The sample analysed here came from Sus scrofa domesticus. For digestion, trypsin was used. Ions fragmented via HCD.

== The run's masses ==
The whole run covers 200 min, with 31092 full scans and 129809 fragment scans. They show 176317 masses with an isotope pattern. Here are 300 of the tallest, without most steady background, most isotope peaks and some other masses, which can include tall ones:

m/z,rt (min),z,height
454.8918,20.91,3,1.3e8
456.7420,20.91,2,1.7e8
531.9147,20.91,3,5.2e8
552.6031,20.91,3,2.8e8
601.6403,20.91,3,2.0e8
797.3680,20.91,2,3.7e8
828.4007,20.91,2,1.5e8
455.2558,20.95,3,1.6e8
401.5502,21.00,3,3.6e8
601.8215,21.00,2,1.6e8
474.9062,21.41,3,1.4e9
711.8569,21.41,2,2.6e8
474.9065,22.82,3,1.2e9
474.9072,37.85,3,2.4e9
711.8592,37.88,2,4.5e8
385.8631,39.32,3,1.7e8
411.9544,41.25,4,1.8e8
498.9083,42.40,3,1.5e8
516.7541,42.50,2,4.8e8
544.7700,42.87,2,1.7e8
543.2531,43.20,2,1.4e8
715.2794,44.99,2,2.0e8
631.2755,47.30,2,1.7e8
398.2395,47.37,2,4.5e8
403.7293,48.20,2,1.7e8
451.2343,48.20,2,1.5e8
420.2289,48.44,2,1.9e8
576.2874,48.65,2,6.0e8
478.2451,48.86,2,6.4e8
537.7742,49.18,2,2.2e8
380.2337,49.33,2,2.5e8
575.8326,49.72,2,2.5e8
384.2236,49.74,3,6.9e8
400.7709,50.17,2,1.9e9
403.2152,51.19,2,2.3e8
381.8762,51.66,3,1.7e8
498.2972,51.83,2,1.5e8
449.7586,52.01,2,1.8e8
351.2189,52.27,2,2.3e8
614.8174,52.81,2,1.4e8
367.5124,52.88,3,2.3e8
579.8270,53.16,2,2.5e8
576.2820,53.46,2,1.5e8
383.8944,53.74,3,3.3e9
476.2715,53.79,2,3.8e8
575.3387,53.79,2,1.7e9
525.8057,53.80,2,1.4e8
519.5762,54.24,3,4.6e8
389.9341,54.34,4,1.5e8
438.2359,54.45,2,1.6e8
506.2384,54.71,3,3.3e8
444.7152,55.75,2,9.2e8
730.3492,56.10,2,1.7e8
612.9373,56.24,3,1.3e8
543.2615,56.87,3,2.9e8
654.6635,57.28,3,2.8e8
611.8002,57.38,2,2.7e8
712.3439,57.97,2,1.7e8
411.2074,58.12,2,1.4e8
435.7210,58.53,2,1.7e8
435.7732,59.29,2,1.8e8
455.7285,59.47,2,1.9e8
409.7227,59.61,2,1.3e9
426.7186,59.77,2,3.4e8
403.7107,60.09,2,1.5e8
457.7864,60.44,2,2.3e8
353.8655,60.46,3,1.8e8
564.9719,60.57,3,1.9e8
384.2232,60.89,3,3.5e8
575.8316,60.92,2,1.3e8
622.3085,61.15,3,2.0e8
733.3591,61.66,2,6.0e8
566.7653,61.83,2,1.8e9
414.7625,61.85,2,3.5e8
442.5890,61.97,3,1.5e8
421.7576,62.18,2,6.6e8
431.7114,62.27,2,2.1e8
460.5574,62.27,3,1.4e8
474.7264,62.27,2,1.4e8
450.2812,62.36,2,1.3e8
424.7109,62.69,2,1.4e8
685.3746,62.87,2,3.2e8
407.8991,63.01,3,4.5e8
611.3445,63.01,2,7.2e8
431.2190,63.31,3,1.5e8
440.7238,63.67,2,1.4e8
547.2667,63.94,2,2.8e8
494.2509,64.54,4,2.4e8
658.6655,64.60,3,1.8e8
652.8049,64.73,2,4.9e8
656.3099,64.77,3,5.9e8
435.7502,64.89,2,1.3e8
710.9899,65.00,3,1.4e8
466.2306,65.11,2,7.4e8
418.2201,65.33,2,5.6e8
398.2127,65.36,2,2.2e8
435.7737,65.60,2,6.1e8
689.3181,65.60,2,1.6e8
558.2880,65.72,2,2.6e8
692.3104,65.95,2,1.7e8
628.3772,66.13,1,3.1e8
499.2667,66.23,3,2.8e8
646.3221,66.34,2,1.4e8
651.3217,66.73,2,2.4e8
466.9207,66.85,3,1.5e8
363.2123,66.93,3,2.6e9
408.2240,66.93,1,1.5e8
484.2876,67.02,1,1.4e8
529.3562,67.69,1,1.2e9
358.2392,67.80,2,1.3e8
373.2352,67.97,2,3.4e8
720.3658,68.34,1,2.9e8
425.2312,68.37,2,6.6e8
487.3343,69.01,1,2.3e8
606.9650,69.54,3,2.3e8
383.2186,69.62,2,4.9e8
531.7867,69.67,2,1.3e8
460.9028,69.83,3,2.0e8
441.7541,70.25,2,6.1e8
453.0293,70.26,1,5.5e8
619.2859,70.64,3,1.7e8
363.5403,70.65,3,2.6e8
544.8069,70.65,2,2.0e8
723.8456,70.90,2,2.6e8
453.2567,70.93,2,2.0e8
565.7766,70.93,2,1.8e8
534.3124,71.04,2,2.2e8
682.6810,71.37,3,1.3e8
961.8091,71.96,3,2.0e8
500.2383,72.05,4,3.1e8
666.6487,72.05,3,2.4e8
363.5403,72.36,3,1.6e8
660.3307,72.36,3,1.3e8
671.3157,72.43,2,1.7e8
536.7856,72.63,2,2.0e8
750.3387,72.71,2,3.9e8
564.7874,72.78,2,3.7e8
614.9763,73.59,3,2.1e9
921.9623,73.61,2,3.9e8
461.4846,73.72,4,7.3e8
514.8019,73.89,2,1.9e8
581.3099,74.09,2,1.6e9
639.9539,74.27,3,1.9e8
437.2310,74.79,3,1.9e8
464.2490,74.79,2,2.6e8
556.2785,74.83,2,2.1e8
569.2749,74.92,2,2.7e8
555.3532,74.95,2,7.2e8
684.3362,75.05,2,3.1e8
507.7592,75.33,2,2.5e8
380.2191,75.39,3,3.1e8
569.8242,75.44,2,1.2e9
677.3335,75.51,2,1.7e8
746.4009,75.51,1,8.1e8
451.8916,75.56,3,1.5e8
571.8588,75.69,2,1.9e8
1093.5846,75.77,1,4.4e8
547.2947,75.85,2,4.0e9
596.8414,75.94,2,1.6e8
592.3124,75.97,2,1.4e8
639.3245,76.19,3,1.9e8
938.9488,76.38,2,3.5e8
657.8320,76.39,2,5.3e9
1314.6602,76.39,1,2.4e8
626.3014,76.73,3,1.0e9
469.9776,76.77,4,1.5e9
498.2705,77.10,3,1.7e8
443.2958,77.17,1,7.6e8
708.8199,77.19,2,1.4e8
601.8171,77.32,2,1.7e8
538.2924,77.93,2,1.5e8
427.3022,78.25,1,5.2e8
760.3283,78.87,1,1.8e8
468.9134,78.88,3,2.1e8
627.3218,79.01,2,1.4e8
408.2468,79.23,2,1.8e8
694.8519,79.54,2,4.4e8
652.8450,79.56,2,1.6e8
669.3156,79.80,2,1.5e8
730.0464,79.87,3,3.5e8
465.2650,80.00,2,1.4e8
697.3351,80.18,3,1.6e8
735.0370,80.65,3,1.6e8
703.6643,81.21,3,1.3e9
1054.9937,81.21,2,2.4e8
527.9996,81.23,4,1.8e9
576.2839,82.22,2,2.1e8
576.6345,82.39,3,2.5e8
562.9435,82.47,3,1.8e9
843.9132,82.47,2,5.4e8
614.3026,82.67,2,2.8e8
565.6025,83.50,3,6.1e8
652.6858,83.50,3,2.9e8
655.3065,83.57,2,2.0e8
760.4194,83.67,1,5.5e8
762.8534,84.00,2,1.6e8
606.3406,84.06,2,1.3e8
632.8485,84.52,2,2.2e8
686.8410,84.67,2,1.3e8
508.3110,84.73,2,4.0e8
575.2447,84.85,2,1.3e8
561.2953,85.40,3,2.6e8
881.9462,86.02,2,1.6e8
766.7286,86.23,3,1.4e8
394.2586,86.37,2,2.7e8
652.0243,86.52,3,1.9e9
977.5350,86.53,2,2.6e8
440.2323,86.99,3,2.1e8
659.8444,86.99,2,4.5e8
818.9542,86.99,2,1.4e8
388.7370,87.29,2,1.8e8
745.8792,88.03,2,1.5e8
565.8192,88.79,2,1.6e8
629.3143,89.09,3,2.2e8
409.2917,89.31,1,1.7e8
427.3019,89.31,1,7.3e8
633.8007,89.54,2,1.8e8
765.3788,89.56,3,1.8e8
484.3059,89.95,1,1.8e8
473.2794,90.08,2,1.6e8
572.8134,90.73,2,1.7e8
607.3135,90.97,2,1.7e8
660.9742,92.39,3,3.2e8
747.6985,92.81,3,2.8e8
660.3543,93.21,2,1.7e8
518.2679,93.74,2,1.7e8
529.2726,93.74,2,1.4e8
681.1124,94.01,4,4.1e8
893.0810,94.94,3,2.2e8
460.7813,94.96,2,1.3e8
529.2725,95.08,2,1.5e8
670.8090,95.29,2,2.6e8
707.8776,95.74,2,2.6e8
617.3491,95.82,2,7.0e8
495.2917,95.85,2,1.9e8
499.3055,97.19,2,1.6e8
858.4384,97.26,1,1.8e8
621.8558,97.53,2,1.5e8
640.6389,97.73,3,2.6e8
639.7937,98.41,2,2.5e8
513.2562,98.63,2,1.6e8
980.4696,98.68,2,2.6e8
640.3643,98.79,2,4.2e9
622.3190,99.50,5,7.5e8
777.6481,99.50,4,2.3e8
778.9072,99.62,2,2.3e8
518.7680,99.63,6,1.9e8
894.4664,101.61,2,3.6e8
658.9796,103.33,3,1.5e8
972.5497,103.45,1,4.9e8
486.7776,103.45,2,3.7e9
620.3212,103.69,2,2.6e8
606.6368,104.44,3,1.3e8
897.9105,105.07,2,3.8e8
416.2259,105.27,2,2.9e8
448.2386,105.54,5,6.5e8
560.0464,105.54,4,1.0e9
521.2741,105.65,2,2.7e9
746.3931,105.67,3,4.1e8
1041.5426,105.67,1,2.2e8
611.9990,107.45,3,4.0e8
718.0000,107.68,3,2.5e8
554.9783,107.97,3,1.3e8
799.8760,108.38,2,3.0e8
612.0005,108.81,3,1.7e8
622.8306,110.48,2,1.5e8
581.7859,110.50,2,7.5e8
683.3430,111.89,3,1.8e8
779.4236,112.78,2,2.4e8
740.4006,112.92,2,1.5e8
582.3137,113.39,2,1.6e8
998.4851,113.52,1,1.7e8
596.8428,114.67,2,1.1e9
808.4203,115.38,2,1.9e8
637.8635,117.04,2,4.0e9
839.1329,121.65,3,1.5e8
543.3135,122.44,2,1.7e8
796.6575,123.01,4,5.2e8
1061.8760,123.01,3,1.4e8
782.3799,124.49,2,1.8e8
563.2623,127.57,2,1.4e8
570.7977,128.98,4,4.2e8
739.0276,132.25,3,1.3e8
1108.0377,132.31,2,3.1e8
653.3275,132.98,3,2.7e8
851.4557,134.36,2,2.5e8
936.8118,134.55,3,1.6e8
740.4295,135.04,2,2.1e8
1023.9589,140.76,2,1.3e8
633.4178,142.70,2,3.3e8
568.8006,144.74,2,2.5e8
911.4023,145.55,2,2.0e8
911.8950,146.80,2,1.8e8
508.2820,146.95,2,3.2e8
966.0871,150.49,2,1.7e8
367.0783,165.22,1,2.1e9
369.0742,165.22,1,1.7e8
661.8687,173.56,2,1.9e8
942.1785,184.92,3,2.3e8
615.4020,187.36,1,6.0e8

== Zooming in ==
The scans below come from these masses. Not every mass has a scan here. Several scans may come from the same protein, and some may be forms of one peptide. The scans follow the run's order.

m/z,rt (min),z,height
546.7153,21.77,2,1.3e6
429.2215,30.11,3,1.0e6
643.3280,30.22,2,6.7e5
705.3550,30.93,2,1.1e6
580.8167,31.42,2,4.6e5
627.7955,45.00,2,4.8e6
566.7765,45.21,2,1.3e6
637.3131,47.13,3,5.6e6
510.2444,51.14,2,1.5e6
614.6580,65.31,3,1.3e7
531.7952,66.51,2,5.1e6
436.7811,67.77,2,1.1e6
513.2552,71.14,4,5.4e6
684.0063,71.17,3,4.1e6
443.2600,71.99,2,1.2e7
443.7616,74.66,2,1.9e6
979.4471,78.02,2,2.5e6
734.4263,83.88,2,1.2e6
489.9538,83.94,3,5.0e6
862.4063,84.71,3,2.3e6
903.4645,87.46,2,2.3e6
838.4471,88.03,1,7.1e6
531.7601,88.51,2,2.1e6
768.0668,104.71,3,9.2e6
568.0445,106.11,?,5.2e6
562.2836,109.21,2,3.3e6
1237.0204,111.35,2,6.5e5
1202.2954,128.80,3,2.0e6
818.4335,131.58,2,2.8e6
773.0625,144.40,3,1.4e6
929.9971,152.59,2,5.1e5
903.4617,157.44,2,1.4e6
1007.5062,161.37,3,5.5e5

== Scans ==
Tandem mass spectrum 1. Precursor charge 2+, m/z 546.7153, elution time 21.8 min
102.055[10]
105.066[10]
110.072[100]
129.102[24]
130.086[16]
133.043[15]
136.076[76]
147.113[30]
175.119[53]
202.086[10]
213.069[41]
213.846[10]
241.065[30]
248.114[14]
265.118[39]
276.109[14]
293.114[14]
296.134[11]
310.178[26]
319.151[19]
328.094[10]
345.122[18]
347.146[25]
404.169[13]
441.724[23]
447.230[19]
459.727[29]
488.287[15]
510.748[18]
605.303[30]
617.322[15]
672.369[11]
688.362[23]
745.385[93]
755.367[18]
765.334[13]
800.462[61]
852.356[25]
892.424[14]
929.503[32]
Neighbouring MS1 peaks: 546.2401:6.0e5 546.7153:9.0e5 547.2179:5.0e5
Peak labels:
110.072: immonium H
129.102: y(1)-18
130.086: y(1)-17
133.043: immonium C(cam)
136.076: immonium Y
147.113: y(1)
213.069: a(2)
241.065: b(2)
296.134: int GTH
310.178: y(2)
328.094: b(3)
345.122: int PSC[Carbamidomethyl]
447.230: y(3)
605.303: y(5)
765.334: y(6)
852.356: y(7)
Assignment: C[Pyro-carbamidomethyl]PSC[Carbamidomethyl]GTHYK - 0.75; another sequence or form - 0.25
From: Cytochrome c oxidase subunit 5B, mitochondrial (COX5B, Q5S3G4), if the peptide is right

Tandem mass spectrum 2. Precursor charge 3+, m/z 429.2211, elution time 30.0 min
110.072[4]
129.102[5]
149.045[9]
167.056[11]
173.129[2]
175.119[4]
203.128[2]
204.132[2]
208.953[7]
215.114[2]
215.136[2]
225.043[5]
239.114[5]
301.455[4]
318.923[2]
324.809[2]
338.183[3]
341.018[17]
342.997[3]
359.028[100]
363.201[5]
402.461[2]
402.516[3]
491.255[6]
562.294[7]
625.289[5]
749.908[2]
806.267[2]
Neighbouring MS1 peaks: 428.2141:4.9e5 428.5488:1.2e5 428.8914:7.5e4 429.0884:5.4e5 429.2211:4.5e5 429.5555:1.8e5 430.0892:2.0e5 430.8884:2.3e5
Peak labels:
110.072: immonium H
175.119: y(1)
239.114: b(2)
338.183: b(3)
363.201: y(3)
491.255: y(4)
562.294: y(5)
625.289: b(6)
Assignment: THVSEAVAQSTR - 0.99
From: a variant or close relative of Triosephosphate isomerase (TPI1, Q29371)

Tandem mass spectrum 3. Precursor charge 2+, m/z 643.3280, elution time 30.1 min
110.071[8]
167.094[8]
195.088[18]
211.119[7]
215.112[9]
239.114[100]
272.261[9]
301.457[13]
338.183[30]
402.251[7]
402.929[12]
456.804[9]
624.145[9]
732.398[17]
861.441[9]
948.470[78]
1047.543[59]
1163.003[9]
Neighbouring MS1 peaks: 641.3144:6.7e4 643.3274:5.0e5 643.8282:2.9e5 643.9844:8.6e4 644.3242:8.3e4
Peak labels:
110.071: immonium H
211.119: a(2)
239.114: b(2)
338.183: b(3)
732.398: y(7)
861.441: y(8)
948.470: y(9)
1047.543: y(10)
Assignment: THVSEAVAQSTR - 0.90
From: a variant or close relative of Triosephosphate isomerase (TPI1, Q29371)

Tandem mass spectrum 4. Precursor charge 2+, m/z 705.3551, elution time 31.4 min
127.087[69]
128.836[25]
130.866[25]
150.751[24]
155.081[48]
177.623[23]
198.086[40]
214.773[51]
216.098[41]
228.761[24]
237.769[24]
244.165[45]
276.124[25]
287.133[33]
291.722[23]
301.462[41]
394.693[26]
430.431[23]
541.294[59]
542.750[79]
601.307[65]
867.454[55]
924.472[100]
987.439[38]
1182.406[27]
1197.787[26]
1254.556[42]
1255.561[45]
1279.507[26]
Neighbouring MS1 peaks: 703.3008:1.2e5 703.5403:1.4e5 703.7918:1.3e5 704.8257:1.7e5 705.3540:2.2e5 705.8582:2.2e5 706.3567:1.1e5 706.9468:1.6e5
Peak labels:
198.086: b(3)-18
216.098: b(3)
244.165: y(2)
287.133: b(4)
541.294: y(5)
867.454: y(9)
924.472: y(10)
Assignment: GSAAAQGPASAPAEPK - 0.90
From: Ubiquilin-2 (A0A8D0YUF3)

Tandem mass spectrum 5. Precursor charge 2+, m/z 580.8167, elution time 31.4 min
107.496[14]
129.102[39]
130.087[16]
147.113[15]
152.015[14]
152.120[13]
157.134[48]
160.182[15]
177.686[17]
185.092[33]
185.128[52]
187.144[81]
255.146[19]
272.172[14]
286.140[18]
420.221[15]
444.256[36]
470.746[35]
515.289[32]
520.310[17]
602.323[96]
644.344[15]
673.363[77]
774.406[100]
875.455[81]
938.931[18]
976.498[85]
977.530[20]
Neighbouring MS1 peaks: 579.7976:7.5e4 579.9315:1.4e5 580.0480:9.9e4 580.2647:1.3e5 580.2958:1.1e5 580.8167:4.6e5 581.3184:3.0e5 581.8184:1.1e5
Peak labels:
157.134: a(2)
185.128: b(2)
255.146: y(2)-17
272.172: y(2)
444.256: y(4)
515.289: y(5)
602.323: y(6)
673.363: y(7)
774.406: y(8)
875.455: y(9)
976.498: y(10)
Assignment: IATTTASAATPR - 0.99
From: Nuclear mitotic apparatus protein 1 (NUMA1, A0A8D1JMW0)

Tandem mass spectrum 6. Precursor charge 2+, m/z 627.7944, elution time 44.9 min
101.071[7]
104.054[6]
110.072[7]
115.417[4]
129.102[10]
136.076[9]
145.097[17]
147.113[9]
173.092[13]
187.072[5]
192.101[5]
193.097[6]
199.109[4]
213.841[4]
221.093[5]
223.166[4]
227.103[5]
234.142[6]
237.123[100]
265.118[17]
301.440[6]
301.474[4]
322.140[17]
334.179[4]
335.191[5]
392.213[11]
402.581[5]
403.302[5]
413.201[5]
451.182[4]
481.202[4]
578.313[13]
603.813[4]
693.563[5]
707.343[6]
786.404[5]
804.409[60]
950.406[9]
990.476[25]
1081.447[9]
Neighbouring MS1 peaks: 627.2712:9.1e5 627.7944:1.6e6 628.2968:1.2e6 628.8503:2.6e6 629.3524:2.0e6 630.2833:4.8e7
Peak labels:
129.102: y(1)-18
136.076: immonium Y
147.113: y(1)
187.072: int GE
193.097: int YG-28
199.109: int EP-28
221.093: int YG
227.103: int EP
234.142: y(2)
237.123: a(2)
265.118: b(2)
322.140: b(3)
335.191: y(3)
392.213: y(4)
413.201: int PESV
451.182: b(4)
578.313: y(6)
786.404: y(8)-18
804.409: y(8)
990.476: y(10)
Assignment: TYGEPESVGTSK - 0.99
From: LEM domain-containing protein (A0A8D0N109)

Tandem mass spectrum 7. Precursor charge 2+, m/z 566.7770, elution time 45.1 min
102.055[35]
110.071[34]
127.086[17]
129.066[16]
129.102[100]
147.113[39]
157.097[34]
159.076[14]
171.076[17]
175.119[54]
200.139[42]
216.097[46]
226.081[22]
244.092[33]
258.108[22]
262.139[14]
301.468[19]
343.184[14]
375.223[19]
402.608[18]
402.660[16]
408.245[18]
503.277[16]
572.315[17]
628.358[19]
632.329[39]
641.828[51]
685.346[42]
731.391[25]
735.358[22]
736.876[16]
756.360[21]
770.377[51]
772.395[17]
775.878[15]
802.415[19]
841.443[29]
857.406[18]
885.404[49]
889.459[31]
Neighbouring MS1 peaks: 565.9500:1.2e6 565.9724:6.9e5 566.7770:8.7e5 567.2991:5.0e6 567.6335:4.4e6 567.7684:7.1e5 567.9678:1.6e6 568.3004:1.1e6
Peak labels:
102.055: immonium E
129.102: y(1)-18
147.113: y(1)
216.097: a(2)
226.081: b(2)-18
244.092: b(2)
262.139: y(2)
375.223: y(3)
503.277: y(4)
731.391: y(6)
889.459: y(8)
Assignment: NESAVEQIDK - 0.99
From: protein-tyrosine-phosphatase (PTPN12, A0A287BKD5)

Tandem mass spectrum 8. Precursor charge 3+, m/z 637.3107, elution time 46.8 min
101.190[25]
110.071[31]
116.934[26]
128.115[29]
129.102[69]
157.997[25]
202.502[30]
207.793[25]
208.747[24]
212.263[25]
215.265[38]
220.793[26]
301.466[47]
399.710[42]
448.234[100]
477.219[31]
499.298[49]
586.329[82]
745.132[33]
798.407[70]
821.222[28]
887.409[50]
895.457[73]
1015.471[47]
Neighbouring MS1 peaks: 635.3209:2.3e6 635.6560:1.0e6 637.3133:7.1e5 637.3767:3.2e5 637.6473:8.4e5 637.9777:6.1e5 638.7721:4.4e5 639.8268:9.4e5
Peak labels:
110.071: immonium H
399.710: y(8)(2+)
448.234: y(9)(2+)
477.219: b(6)
499.298: y(5)
586.329: y(6)
798.407: y(8)
887.409: b(12)
895.457: y(9)
1015.471: b(13)
Assignment: GAGPGHPGAGGAQPPDSPAGVR - 0.90
From: Beta-1-syntrophin (A0A8D0Y1B9)

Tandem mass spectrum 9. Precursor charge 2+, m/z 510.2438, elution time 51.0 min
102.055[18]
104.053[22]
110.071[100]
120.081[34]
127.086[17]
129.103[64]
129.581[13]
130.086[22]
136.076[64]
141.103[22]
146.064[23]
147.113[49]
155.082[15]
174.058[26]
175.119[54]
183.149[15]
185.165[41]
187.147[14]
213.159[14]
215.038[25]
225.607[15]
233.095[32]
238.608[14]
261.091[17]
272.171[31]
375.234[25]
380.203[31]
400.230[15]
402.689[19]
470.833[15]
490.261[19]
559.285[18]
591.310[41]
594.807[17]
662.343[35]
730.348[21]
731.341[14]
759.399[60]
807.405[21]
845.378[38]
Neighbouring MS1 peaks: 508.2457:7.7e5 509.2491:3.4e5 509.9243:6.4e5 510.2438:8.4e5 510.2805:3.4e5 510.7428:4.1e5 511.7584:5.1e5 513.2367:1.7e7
Peak labels:
102.055: immonium E
104.053: immonium M
175.119: y(1)
233.095: a(2)
261.091: b(2)
375.234: y(3)
380.203: y(7)(2+)
490.261: y(4)
591.310: y(5)
662.343: y(6)
759.399: y(7)
845.378: b(8)
Assignment: MEPATDLSR - 0.99
From: Terpene cyclase/mutase family member (LSS, A0A4X1T3J6)

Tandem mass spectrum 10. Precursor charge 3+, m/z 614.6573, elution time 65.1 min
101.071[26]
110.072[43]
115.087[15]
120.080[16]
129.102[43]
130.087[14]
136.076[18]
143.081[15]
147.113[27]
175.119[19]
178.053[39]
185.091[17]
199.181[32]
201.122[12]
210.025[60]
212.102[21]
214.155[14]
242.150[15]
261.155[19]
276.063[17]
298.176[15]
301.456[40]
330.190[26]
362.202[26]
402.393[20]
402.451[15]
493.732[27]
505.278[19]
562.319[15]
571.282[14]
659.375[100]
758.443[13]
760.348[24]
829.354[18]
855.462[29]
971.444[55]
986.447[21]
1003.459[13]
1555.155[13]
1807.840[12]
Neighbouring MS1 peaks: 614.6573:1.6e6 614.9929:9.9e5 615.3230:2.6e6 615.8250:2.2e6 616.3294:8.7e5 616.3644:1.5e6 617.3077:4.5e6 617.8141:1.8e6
Peak labels:
115.087: a(2)
129.102: y(1)-18
130.087: y(1)-17
143.081: b(2)
147.113: y(1)
212.102: b(3)-18
261.155: y(2)
298.176: int PSI
330.190: y(6)(2+)
362.202: y(3)
562.319: y(5)
659.375: y(6)
758.443: y(7)
760.348: b(8)
971.444: b(10)
Assignment: AASGTKEDPNLVPSITNK - 0.99
From: Cytochrome c oxidase subunit 5B, mitochondrial (COX5B, Q5S3G4)

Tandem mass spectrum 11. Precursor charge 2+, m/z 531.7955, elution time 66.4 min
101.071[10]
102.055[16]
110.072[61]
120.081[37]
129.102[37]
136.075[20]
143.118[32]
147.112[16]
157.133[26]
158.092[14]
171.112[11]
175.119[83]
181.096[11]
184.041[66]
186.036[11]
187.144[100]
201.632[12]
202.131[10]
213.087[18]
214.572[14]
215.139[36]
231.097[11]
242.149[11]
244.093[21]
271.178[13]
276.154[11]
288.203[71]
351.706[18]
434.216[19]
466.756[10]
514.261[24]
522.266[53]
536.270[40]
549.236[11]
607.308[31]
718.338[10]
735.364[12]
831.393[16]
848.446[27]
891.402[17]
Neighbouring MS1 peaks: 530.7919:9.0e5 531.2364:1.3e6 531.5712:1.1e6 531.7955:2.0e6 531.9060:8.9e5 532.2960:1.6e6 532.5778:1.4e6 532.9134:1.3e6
Peak labels:
101.071: immonium Q
102.055: immonium E
129.102: y(1)-18
136.075: immonium Y
147.112: y(1)
187.144: a(2)
215.139: b(2)
276.154: y(2)
536.270: y(4)
607.308: y(5)
718.338: y(6)-17
735.364: y(6)
848.446: y(7)
Assignment: TIIQAPYEK - 0.99
From: Beta-1-syntrophin (A0A8D0Y1B9)

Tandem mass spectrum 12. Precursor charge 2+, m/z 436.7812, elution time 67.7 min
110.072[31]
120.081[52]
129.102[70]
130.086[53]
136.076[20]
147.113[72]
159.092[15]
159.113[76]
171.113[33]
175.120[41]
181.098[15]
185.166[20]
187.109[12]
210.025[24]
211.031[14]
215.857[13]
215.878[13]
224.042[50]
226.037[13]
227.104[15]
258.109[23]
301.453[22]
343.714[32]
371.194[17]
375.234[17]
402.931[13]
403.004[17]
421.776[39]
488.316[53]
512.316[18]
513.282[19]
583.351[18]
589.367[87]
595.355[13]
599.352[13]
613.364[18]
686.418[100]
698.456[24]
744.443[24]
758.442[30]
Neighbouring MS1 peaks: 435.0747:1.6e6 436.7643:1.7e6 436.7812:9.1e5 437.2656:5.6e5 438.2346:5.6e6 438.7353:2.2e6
Peak labels:
171.113: b(2)
175.120: y(1)
375.234: y(3)
488.316: y(4)
589.367: y(5)
698.456: b(7)
Assignment: GLLTLTVR - 0.80; another sequence or form - 0.20
From: Pro-interleukin-16 (IL16, A0A4X1US38), if the peptide is right

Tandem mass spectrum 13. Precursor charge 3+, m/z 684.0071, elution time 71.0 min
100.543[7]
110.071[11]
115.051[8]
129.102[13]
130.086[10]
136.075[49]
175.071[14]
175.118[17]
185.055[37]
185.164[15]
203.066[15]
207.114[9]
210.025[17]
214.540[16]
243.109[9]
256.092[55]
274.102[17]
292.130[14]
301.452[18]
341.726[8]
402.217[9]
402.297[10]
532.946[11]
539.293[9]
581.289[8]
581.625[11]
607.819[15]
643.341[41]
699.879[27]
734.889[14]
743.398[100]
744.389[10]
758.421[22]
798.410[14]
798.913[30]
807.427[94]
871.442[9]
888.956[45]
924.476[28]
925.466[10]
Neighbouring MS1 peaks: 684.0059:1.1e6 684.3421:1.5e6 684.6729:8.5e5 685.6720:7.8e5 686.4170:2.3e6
Peak labels:
110.071: immonium H
136.075: immonium Y
175.071: a(2)
175.118: y(1)
185.055: b(2)-18
203.066: b(2)
256.092: b(3)-18
274.102: b(3)
292.130: int YQ
539.293: y(9)(2+)
607.819: y(10)(2+)
643.341: y(11)(2+)
699.879: y(12)(2+)
734.889: y(13)-17(2+)
743.398: y(13)(2+)
758.421: y(7)
798.913: y(14)-17(2+)
807.427: y(14)(2+)
888.956: y(15)(2+)
924.476: y(16)(2+)
Assignment: DSAYQSIAHYRPVSNVSR - 0.99
From: LEM domain-containing protein (A0A8D0N109)

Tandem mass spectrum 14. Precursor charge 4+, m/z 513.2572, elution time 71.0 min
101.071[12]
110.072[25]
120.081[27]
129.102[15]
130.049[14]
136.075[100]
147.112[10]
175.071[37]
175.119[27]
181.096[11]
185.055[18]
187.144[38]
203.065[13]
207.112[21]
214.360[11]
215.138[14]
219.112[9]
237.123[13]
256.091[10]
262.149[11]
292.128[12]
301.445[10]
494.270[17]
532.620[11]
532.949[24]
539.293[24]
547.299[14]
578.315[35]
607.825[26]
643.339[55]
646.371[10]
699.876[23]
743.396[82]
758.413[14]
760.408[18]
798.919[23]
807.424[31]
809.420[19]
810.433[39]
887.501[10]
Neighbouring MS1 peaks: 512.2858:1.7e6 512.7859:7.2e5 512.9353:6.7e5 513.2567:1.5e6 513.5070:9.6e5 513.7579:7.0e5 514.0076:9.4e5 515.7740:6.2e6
Same neutral mass as scan 13, at another charge and at about the same time. Shared peaks include that scan's y(1), y(7), y(9)(2+), y(10)(2+), y(11)(2+), y(12)(2+), y(13)(2+) and y(14)(2+).
Peak labels:
101.071: immonium Q
110.072: immonium H
136.075: immonium Y
175.071: a(2)
175.119: y(1)
185.055: b(2)-18
203.065: b(2)
256.091: b(3)-18
262.149: y(2)
292.128: int YQ
539.293: y(9)(2+)
607.825: y(10)(2+)
643.339: y(11)(2+)
699.876: y(12)(2+)
743.396: y(13)(2+)
758.413: y(7)
798.919: y(14)-17(2+)
807.424: y(14)(2+)
Assignment: DSAYQSIAHYRPVSNVSR - 0.99
From: LEM domain-containing protein (A0A8D0N109)

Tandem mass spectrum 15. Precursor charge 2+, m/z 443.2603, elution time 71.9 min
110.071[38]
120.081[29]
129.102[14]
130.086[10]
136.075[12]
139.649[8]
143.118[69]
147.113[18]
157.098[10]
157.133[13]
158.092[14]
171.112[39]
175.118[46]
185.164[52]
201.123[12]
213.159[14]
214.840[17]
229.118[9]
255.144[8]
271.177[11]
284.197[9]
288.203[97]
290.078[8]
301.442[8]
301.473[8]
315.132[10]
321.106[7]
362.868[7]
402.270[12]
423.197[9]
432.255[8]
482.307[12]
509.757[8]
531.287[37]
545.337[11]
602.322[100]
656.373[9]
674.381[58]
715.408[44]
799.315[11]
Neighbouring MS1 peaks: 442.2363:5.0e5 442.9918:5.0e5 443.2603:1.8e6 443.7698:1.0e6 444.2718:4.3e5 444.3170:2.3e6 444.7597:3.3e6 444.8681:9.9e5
Peak labels:
143.118: a(2)
158.092: y(1)-17
171.112: b(2)
175.118: y(1)
201.123: int DL-28
229.118: int DL
271.177: y(2)-17
284.197: b(3)
288.203: y(2)
531.287: y(4)
602.322: y(5)
715.408: y(6)
Assignment: GLLAQDLR - 0.98
From: Protein Niban 2 (FAM129B, A0A0B8RSY4)

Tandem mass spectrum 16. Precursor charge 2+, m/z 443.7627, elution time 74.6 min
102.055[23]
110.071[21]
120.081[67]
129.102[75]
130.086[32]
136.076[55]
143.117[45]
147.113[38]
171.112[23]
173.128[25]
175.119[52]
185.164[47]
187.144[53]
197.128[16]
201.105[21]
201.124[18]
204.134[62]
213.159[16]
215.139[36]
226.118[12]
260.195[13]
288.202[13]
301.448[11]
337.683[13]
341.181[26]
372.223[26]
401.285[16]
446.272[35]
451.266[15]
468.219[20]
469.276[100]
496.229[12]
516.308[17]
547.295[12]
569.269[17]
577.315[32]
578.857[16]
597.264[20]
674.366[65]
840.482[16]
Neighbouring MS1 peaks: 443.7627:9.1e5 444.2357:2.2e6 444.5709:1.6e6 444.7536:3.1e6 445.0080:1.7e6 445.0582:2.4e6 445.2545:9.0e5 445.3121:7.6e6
Peak labels:
175.119: y(1)
185.164: a(2)
213.159: b(2)
337.683: y(6)(2+)
446.272: y(4)
577.315: y(5)
674.366: y(6)
Assignment: VLPMSIAR - 0.95
From: protein-tyrosine-phosphatase (PTPN12, A0A287BKD5)

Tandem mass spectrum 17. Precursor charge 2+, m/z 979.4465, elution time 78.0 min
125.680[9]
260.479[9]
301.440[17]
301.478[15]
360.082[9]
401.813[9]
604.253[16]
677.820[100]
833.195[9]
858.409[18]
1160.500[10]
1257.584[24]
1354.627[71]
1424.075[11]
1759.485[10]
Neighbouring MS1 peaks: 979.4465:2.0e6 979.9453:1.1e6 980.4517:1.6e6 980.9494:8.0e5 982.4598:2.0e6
Peak labels:
604.253: b(7)
677.820: y(12)(2+)
858.409: y(7)
1257.584: y(11)
1354.627: y(12)
Assignment: LGGSSSDPPSSQSFSSFQR - 0.60; another sequence or form - 0.40
From: Beta-1-syntrophin (A0A8D0Y1B9), if the peptide is right

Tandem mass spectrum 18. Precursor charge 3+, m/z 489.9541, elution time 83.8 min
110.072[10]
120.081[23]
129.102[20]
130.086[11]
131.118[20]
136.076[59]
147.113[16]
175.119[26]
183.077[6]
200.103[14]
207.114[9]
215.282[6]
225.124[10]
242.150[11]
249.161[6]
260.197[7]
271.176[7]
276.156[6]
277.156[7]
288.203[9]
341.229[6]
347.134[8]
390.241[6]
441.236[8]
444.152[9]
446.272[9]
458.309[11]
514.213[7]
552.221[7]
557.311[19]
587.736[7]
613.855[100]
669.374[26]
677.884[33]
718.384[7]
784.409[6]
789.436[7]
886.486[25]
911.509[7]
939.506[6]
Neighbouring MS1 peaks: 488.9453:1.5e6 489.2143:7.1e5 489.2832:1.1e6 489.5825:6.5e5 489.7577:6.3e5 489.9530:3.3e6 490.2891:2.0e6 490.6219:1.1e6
Peak labels:
175.119: y(1)
225.124: b(2)-17
242.150: b(2)
271.176: y(2)-17
288.203: y(2)
341.229: int LAR
458.309: y(4)
557.311: y(10)(2+)
613.855: y(11)(2+)
669.374: y(12)-17(2+)
677.884: y(12)(2+)
718.384: y(6)
789.436: y(7)
886.486: y(8)
Assignment: LQLARPAMEAVIR - 0.99
From: Protein Niban 2 (FAM129B, A0A0B8RSY4)

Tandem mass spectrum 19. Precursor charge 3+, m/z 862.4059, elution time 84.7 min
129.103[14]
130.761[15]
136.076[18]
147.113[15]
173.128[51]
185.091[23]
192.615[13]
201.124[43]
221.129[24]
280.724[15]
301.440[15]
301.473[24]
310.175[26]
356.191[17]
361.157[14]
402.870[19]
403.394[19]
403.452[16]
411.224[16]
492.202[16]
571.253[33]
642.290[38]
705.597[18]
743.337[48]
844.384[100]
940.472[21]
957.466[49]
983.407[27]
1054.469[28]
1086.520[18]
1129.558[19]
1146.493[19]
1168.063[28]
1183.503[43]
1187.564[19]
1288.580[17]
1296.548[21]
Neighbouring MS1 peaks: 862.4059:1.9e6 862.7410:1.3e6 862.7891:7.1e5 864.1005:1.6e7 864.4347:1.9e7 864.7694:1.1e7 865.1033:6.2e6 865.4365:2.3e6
Peak labels:
129.103: y(1)-18
136.076: immonium Y
147.113: y(1)
173.128: a(2)
201.124: b(2)
310.175: y(2)
411.224: y(3)
571.253: y(4)
642.290: y(5)
743.337: y(6)
844.384: y(7)
957.466: y(8)
1054.469: b(10)
1086.520: y(9)
1183.503: b(11)
1187.564: y(10)
Assignment: SIVQGC[Carbamidomethyl]HNSAELTTEITTAC[Carbamidomethyl]TYK selected as M+1 - 0.99
From: Beta-1-syntrophin (A0A8D0Y1B9)

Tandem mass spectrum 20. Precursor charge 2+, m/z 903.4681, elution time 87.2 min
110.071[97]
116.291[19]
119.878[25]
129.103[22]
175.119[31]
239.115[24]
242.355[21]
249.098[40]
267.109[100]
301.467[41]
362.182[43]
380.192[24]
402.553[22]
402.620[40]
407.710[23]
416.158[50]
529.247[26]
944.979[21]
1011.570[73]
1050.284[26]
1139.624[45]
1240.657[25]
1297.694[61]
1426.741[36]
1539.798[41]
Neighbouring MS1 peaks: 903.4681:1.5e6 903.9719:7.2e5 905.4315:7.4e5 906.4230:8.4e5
Peak labels:
110.071: immonium H
175.119: y(1)
239.115: a(2)
249.098: b(2)-18
267.109: b(2)
362.182: b(3)-18
380.192: b(3)
1011.570: y(8)
1139.624: y(10)
1240.657: y(11)
1297.694: y(12)
1426.741: y(13)
1539.798: y(14)
Assignment: HEIEGTGAPQAQLLWR - 0.90
From: Protein Niban 2 (FAM129B, A0A0B8RSY4)

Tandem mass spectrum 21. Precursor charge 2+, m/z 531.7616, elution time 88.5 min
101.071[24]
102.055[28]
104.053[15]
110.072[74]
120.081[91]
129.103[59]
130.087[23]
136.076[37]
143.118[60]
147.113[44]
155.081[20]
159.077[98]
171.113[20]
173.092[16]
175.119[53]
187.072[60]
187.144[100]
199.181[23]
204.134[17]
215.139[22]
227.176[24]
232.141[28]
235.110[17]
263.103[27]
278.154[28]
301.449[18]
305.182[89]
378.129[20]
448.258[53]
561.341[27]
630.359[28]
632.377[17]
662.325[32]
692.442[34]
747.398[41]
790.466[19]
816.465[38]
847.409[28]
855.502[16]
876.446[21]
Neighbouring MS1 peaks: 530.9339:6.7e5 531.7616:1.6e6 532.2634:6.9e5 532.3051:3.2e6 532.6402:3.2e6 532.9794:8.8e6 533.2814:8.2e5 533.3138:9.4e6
Peak labels:
102.055: immonium E
104.053: immonium M
129.103: y(1)-18
130.087: y(1)-17
147.113: y(1)
159.077: a(2)
187.072: b(2)
278.154: y(2)
448.258: y(4)
561.341: y(5)
632.377: y(6)
747.398: y(7)
876.446: y(8)
Assignment: DAEDAIGLMK - 0.99
From: Biphenyl hydrolase like (BPHL, A0A4X1SPF5)

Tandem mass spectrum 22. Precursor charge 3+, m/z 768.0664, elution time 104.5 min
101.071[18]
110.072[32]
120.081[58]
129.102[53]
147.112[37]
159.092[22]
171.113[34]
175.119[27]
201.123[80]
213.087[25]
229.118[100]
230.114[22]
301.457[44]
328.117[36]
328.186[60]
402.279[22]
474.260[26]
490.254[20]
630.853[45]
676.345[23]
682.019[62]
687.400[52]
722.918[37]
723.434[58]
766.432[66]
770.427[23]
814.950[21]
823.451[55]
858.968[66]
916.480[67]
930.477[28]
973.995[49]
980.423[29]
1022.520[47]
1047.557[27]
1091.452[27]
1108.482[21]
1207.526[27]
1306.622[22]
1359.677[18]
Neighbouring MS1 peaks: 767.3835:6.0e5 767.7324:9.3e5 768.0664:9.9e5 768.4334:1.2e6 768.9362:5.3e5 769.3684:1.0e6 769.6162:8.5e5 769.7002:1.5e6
Peak labels:
171.113: b(2)
175.119: y(1)
474.260: y(4)
630.853: y(11)(2+)
682.019: y(19)(3+)
687.400: y(12)(2+)
722.918: y(13)(2+)
766.432: y(14)(2+)
823.451: y(15)(2+)
858.968: y(16)(2+)
916.480: y(17)(2+)
930.477: y(8)-17
973.995: y(18)(2+)
1022.520: y(19)(2+)
Assignment: LGSPDDANSALLSLPGYRPTTR selected as M+1 - 0.99
From: Nuclear mitotic apparatus protein 1 (NUMA1, A0A8D1JMW0)

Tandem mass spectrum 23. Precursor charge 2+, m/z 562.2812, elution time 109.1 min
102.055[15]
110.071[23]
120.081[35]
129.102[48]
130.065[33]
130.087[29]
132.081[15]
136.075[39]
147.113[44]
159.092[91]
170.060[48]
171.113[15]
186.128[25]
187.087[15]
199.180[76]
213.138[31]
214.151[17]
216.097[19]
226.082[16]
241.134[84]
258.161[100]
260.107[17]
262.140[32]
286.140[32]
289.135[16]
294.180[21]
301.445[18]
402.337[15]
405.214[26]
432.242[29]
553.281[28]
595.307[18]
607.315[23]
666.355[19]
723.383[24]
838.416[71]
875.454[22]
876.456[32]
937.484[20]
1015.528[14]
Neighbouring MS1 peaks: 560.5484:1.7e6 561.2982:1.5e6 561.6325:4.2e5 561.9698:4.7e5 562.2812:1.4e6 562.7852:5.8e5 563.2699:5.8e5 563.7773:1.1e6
Peak labels:
120.081: immonium F
129.102: y(1)-18
130.087: y(1)-17
147.113: y(1)
159.092: immonium W
258.161: a(2)
286.140: int DGI
294.180: y(2)
405.214: y(3)-17
553.281: y(4)
666.355: y(5)
723.383: y(6)
838.416: y(7)
937.484: y(8)
Assignment: WVDGIMQFK - 0.99
From: Biphenyl hydrolase like (BPHL, A0A4X1SPF5)

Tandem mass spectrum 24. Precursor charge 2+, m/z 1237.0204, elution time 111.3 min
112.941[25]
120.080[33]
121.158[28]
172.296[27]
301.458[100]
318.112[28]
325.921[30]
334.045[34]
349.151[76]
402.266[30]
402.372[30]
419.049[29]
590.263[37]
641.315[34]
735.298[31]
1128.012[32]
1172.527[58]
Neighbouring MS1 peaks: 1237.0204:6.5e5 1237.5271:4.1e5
Peak labels:
120.080: immonium F
349.151: b(3)
590.263: y(4)
1172.527: y(9)
Assignment: NSFYVGTC[Carbamidomethyl]QDEPEQLDDWNR - 0.60; another sequence or form - 0.40
From: Nuclear mitotic apparatus protein 1 (NUMA1, A0A8D1JMW0), if the peptide is right

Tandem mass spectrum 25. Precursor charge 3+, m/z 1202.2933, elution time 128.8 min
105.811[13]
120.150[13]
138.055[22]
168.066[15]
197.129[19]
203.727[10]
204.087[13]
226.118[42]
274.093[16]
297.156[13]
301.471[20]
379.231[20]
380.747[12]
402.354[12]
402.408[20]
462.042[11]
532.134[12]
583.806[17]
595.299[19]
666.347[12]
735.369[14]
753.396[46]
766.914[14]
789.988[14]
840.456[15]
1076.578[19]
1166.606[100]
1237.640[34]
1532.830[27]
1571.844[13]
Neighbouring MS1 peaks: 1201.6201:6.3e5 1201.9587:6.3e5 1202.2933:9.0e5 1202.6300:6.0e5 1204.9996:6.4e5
Peak labels:
197.129: int PV
226.118: int PQ
379.231: int PPLA
583.806: y(12)(2+)
595.299: b(6)
666.347: b(7)
735.369: b(8)-18
766.914: y(16)(2+)
840.456: y(8)
1076.578: b(11)
1166.606: y(12)
1237.640: y(13)
1532.830: y(16)
Assignment: AESPPLASPLLN[Deamidated]GAPAQETPQPVVAPGATSPPSSPLR selected as M+2 - 0.50; another sequence or form - 0.50
From: Protein Niban 2 (FAM129B, A0A0B8RSY4), if the peptide is right

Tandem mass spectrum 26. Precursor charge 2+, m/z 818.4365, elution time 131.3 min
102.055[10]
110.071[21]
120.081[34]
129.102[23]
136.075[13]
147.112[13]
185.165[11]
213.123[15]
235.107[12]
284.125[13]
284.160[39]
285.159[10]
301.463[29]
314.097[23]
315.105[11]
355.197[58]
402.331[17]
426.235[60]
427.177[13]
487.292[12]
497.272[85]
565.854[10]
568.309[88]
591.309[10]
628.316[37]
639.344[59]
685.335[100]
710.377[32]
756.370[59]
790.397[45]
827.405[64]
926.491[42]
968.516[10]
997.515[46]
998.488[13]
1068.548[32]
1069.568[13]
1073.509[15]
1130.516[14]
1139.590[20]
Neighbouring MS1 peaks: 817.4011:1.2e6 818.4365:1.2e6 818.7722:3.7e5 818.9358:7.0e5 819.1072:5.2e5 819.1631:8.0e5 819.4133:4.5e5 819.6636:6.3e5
Peak labels:
213.123: b(2)
284.160: b(3)
355.197: b(4)
426.235: b(5)
497.272: b(6)
568.309: b(7)
628.316: y(8)
639.344: b(8)
685.335: y(9)
710.377: b(9)
756.370: y(10)
827.405: y(11)
926.491: y(12)
997.515: y(13)
1068.548: y(14)
1139.590: y(15)
Assignment: [Acetyl]-AVAAAAAAAVAAGPAGGGGGR - 0.90
From: Beta-1-syntrophin (A0A8D0Y1B9)

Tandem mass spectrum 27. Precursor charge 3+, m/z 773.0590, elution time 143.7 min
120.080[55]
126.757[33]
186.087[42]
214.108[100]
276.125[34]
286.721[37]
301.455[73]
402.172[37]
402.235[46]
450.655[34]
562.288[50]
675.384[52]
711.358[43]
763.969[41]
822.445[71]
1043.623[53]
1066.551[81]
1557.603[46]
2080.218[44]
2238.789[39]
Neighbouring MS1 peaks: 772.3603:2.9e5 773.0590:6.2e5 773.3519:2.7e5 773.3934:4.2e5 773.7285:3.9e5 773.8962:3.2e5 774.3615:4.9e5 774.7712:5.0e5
Peak labels:
120.080: immonium F
186.087: b(2)
562.288: y(5)
675.384: y(6)
822.445: y(7)
1066.551: y(20)(2+)
Assignment: GQPPLESSLDSLGDVFLDSGRK - 0.60; another sequence or form - 0.40
From: Nuclear mitotic apparatus protein 1 (NUMA1, A0A8D1JMW0), if the peptide is right

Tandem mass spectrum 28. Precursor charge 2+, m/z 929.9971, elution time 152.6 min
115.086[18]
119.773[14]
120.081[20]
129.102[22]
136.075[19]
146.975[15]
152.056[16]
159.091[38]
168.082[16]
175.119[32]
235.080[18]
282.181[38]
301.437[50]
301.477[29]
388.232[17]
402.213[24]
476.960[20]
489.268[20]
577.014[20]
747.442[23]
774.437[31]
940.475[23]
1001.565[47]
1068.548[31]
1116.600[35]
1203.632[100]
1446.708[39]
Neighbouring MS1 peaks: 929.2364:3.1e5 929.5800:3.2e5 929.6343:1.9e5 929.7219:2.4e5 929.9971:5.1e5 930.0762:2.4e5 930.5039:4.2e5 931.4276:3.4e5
Peak labels:
159.091: immonium W
175.119: y(1)
282.181: b(3)-18
388.232: y(4)
774.437: y(8)
1001.565: y(11)
1116.600: y(12)
1203.632: y(13)
1446.708: y(15)
Assignment: VSLLGWSDGGITALTAAAR - 0.90
From: Biphenyl hydrolase like (BPHL, A0A4X1SPF5)

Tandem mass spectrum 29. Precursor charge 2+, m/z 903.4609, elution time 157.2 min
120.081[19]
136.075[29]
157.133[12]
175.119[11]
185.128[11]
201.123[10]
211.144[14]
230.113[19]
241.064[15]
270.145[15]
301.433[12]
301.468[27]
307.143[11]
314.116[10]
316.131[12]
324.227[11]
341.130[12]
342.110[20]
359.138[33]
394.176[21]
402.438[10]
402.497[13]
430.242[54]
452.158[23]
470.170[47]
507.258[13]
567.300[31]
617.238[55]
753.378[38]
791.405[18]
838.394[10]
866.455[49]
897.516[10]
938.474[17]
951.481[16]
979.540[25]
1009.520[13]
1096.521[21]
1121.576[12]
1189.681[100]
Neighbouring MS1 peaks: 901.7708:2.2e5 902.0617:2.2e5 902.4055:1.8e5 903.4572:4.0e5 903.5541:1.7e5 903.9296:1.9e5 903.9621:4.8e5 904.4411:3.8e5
Peak labels:
120.081: immonium F
175.119: y(1)
211.144: int PL
230.113: int TQ
241.064: b(2)
314.116: a(3)
324.227: int PLI
342.110: b(3)
430.242: y(4)
452.158: b(4)-18
470.170: b(4)
567.300: y(5)
617.238: b(5)
753.378: y(6)
866.455: y(7)
979.540: y(8)
1189.681: y(10)
Assignment: C[Pyro-carbamidomethyl]PTQFPLILWHPSAR - 0.75; another sequence or form - 0.25
From: Protein Niban 2 (FAM129B, A0A0B8RSY4), if the peptide is right

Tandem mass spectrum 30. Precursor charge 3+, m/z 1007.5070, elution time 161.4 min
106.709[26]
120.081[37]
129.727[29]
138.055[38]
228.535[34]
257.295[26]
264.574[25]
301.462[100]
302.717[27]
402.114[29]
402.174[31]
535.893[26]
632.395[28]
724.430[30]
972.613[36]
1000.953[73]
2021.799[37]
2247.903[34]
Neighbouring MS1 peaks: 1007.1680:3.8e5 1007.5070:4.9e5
Peak labels: none
Assignment: no confident match

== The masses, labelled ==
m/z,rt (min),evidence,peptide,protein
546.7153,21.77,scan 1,C[Pyro-carbamidomethyl]PSC[Carbamidomethyl]GTHYK (uncertain),"COX5B, if the peptide is right"
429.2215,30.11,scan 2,THVSEAVAQSTR,a variant or close relative of TPI1
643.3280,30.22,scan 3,THVSEAVAQSTR,a variant or close relative of TPI1
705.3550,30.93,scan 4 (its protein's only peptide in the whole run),GSAAAQGPASAPAEPK,Ubiquilin-2 (A0A8D0YUF3) (rests on one peptide)
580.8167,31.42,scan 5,IATTTASAATPR,NUMA1
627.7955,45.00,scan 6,TYGEPESVGTSK,LEM domain-containing protein (A0A8D0N109)
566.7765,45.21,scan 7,NESAVEQIDK,PTPN12
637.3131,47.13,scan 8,GAGPGHPGAGGAQPPDSPAGVR,Beta-1-syntrophin (A0A8D0Y1B9)
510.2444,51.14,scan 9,MEPATDLSR,LSS
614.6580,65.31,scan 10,AASGTKEDPNLVPSITNK,COX5B
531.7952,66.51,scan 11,TIIQAPYEK,Beta-1-syntrophin (A0A8D0Y1B9)
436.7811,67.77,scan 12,GLLTLTVR (uncertain),"IL16, if the peptide is right"
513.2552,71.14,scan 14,DSAYQSIAHYRPVSNVSR,LEM domain-containing protein (A0A8D0N109)
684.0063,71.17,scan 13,DSAYQSIAHYRPVSNVSR,LEM domain-containing protein (A0A8D0N109)
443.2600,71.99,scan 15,GLLAQDLR,FAM129B
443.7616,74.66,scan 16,VLPMSIAR,PTPN12
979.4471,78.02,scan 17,LGGSSSDPPSSQSFSSFQR (uncertain),"Beta-1-syntrophin (A0A8D0Y1B9), if the peptide is right"
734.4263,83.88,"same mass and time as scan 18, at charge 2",LQLARPAMEAVIR,FAM129B
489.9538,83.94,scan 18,LQLARPAMEAVIR,FAM129B
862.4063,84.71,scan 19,SIVQGC[Carbamidomethyl]HNSAELTTEITTAC[Carbamidomethyl]TYK selected as M+1,Beta-1-syntrophin (A0A8D0Y1B9)
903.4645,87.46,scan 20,HEIEGTGAPQAQLLWR,FAM129B
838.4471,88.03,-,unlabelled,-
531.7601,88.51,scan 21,DAEDAIGLMK,BPHL
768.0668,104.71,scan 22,LGSPDDANSALLSLPGYRPTTR selected as M+1,NUMA1
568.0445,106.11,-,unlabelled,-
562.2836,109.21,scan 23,WVDGIMQFK,BPHL
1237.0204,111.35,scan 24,NSFYVGTC[Carbamidomethyl]QDEPEQLDDWNR (uncertain),"NUMA1, if the peptide is right"
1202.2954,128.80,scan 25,AESPPLASPLLN[Deamidated]GAPAQETPQPVVAPGATSPPSSPLR selected as M+2 (uncertain),"FAM129B, if the peptide is right"
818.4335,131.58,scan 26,[Acetyl]-AVAAAAAAAVAAGPAGGGGGR,Beta-1-syntrophin (A0A8D0Y1B9)
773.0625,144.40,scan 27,GQPPLESSLDSLGDVFLDSGRK (uncertain),"NUMA1, if the peptide is right"
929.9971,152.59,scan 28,VSLLGWSDGGITALTAAAR,BPHL
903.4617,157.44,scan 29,C[Pyro-carbamidomethyl]PTQFPLILWHPSAR (uncertain),"FAM129B, if the peptide is right"
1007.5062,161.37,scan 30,unlabelled,-

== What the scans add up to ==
- Scans 5 and 22: 2 peptides of Nuclear mitotic apparatus protein 1 (NUMA1, A0A8D1JMW0). These scans cover residues 1854-1875 and 2084-2095 of its 2102 residues. Scans 24 and 27 may belong here too.
- Scans 6, 13 and 14: 2 peptides of LEM domain-containing protein (A0A8D0N109). These scans cover residues 105-116 and 158-175 of its 257 residues.
- Scans 7 and 16: 2 peptides of protein-tyrosine-phosphatase (PTPN12, A0A287BKD5). These scans cover residues 419-428 and 649-656 of its 784 residues.
- Scans 8, 11, 19 and 26: 4 peptides of Beta-1-syntrophin (A0A8D0Y1B9). These scans cover residues 2-22, 74-95, 431-453 and 481-489 of its 542 residues. Scan 17 may belong here too.
- Scans 15, 18 and 20: 3 peptides of Protein Niban 2 (FAM129B, A0A0B8RSY4). These scans cover residues 46-61, 294-306 and 656-663 of its 747 residues. Scans 25 and 29 may belong here too.
- Scans 21, 23 and 28: 3 peptides of Biphenyl hydrolase like (BPHL, A0A4X1SPF5). These scans cover residues 166-175, 182-200 and 258-266 of its 347 residues.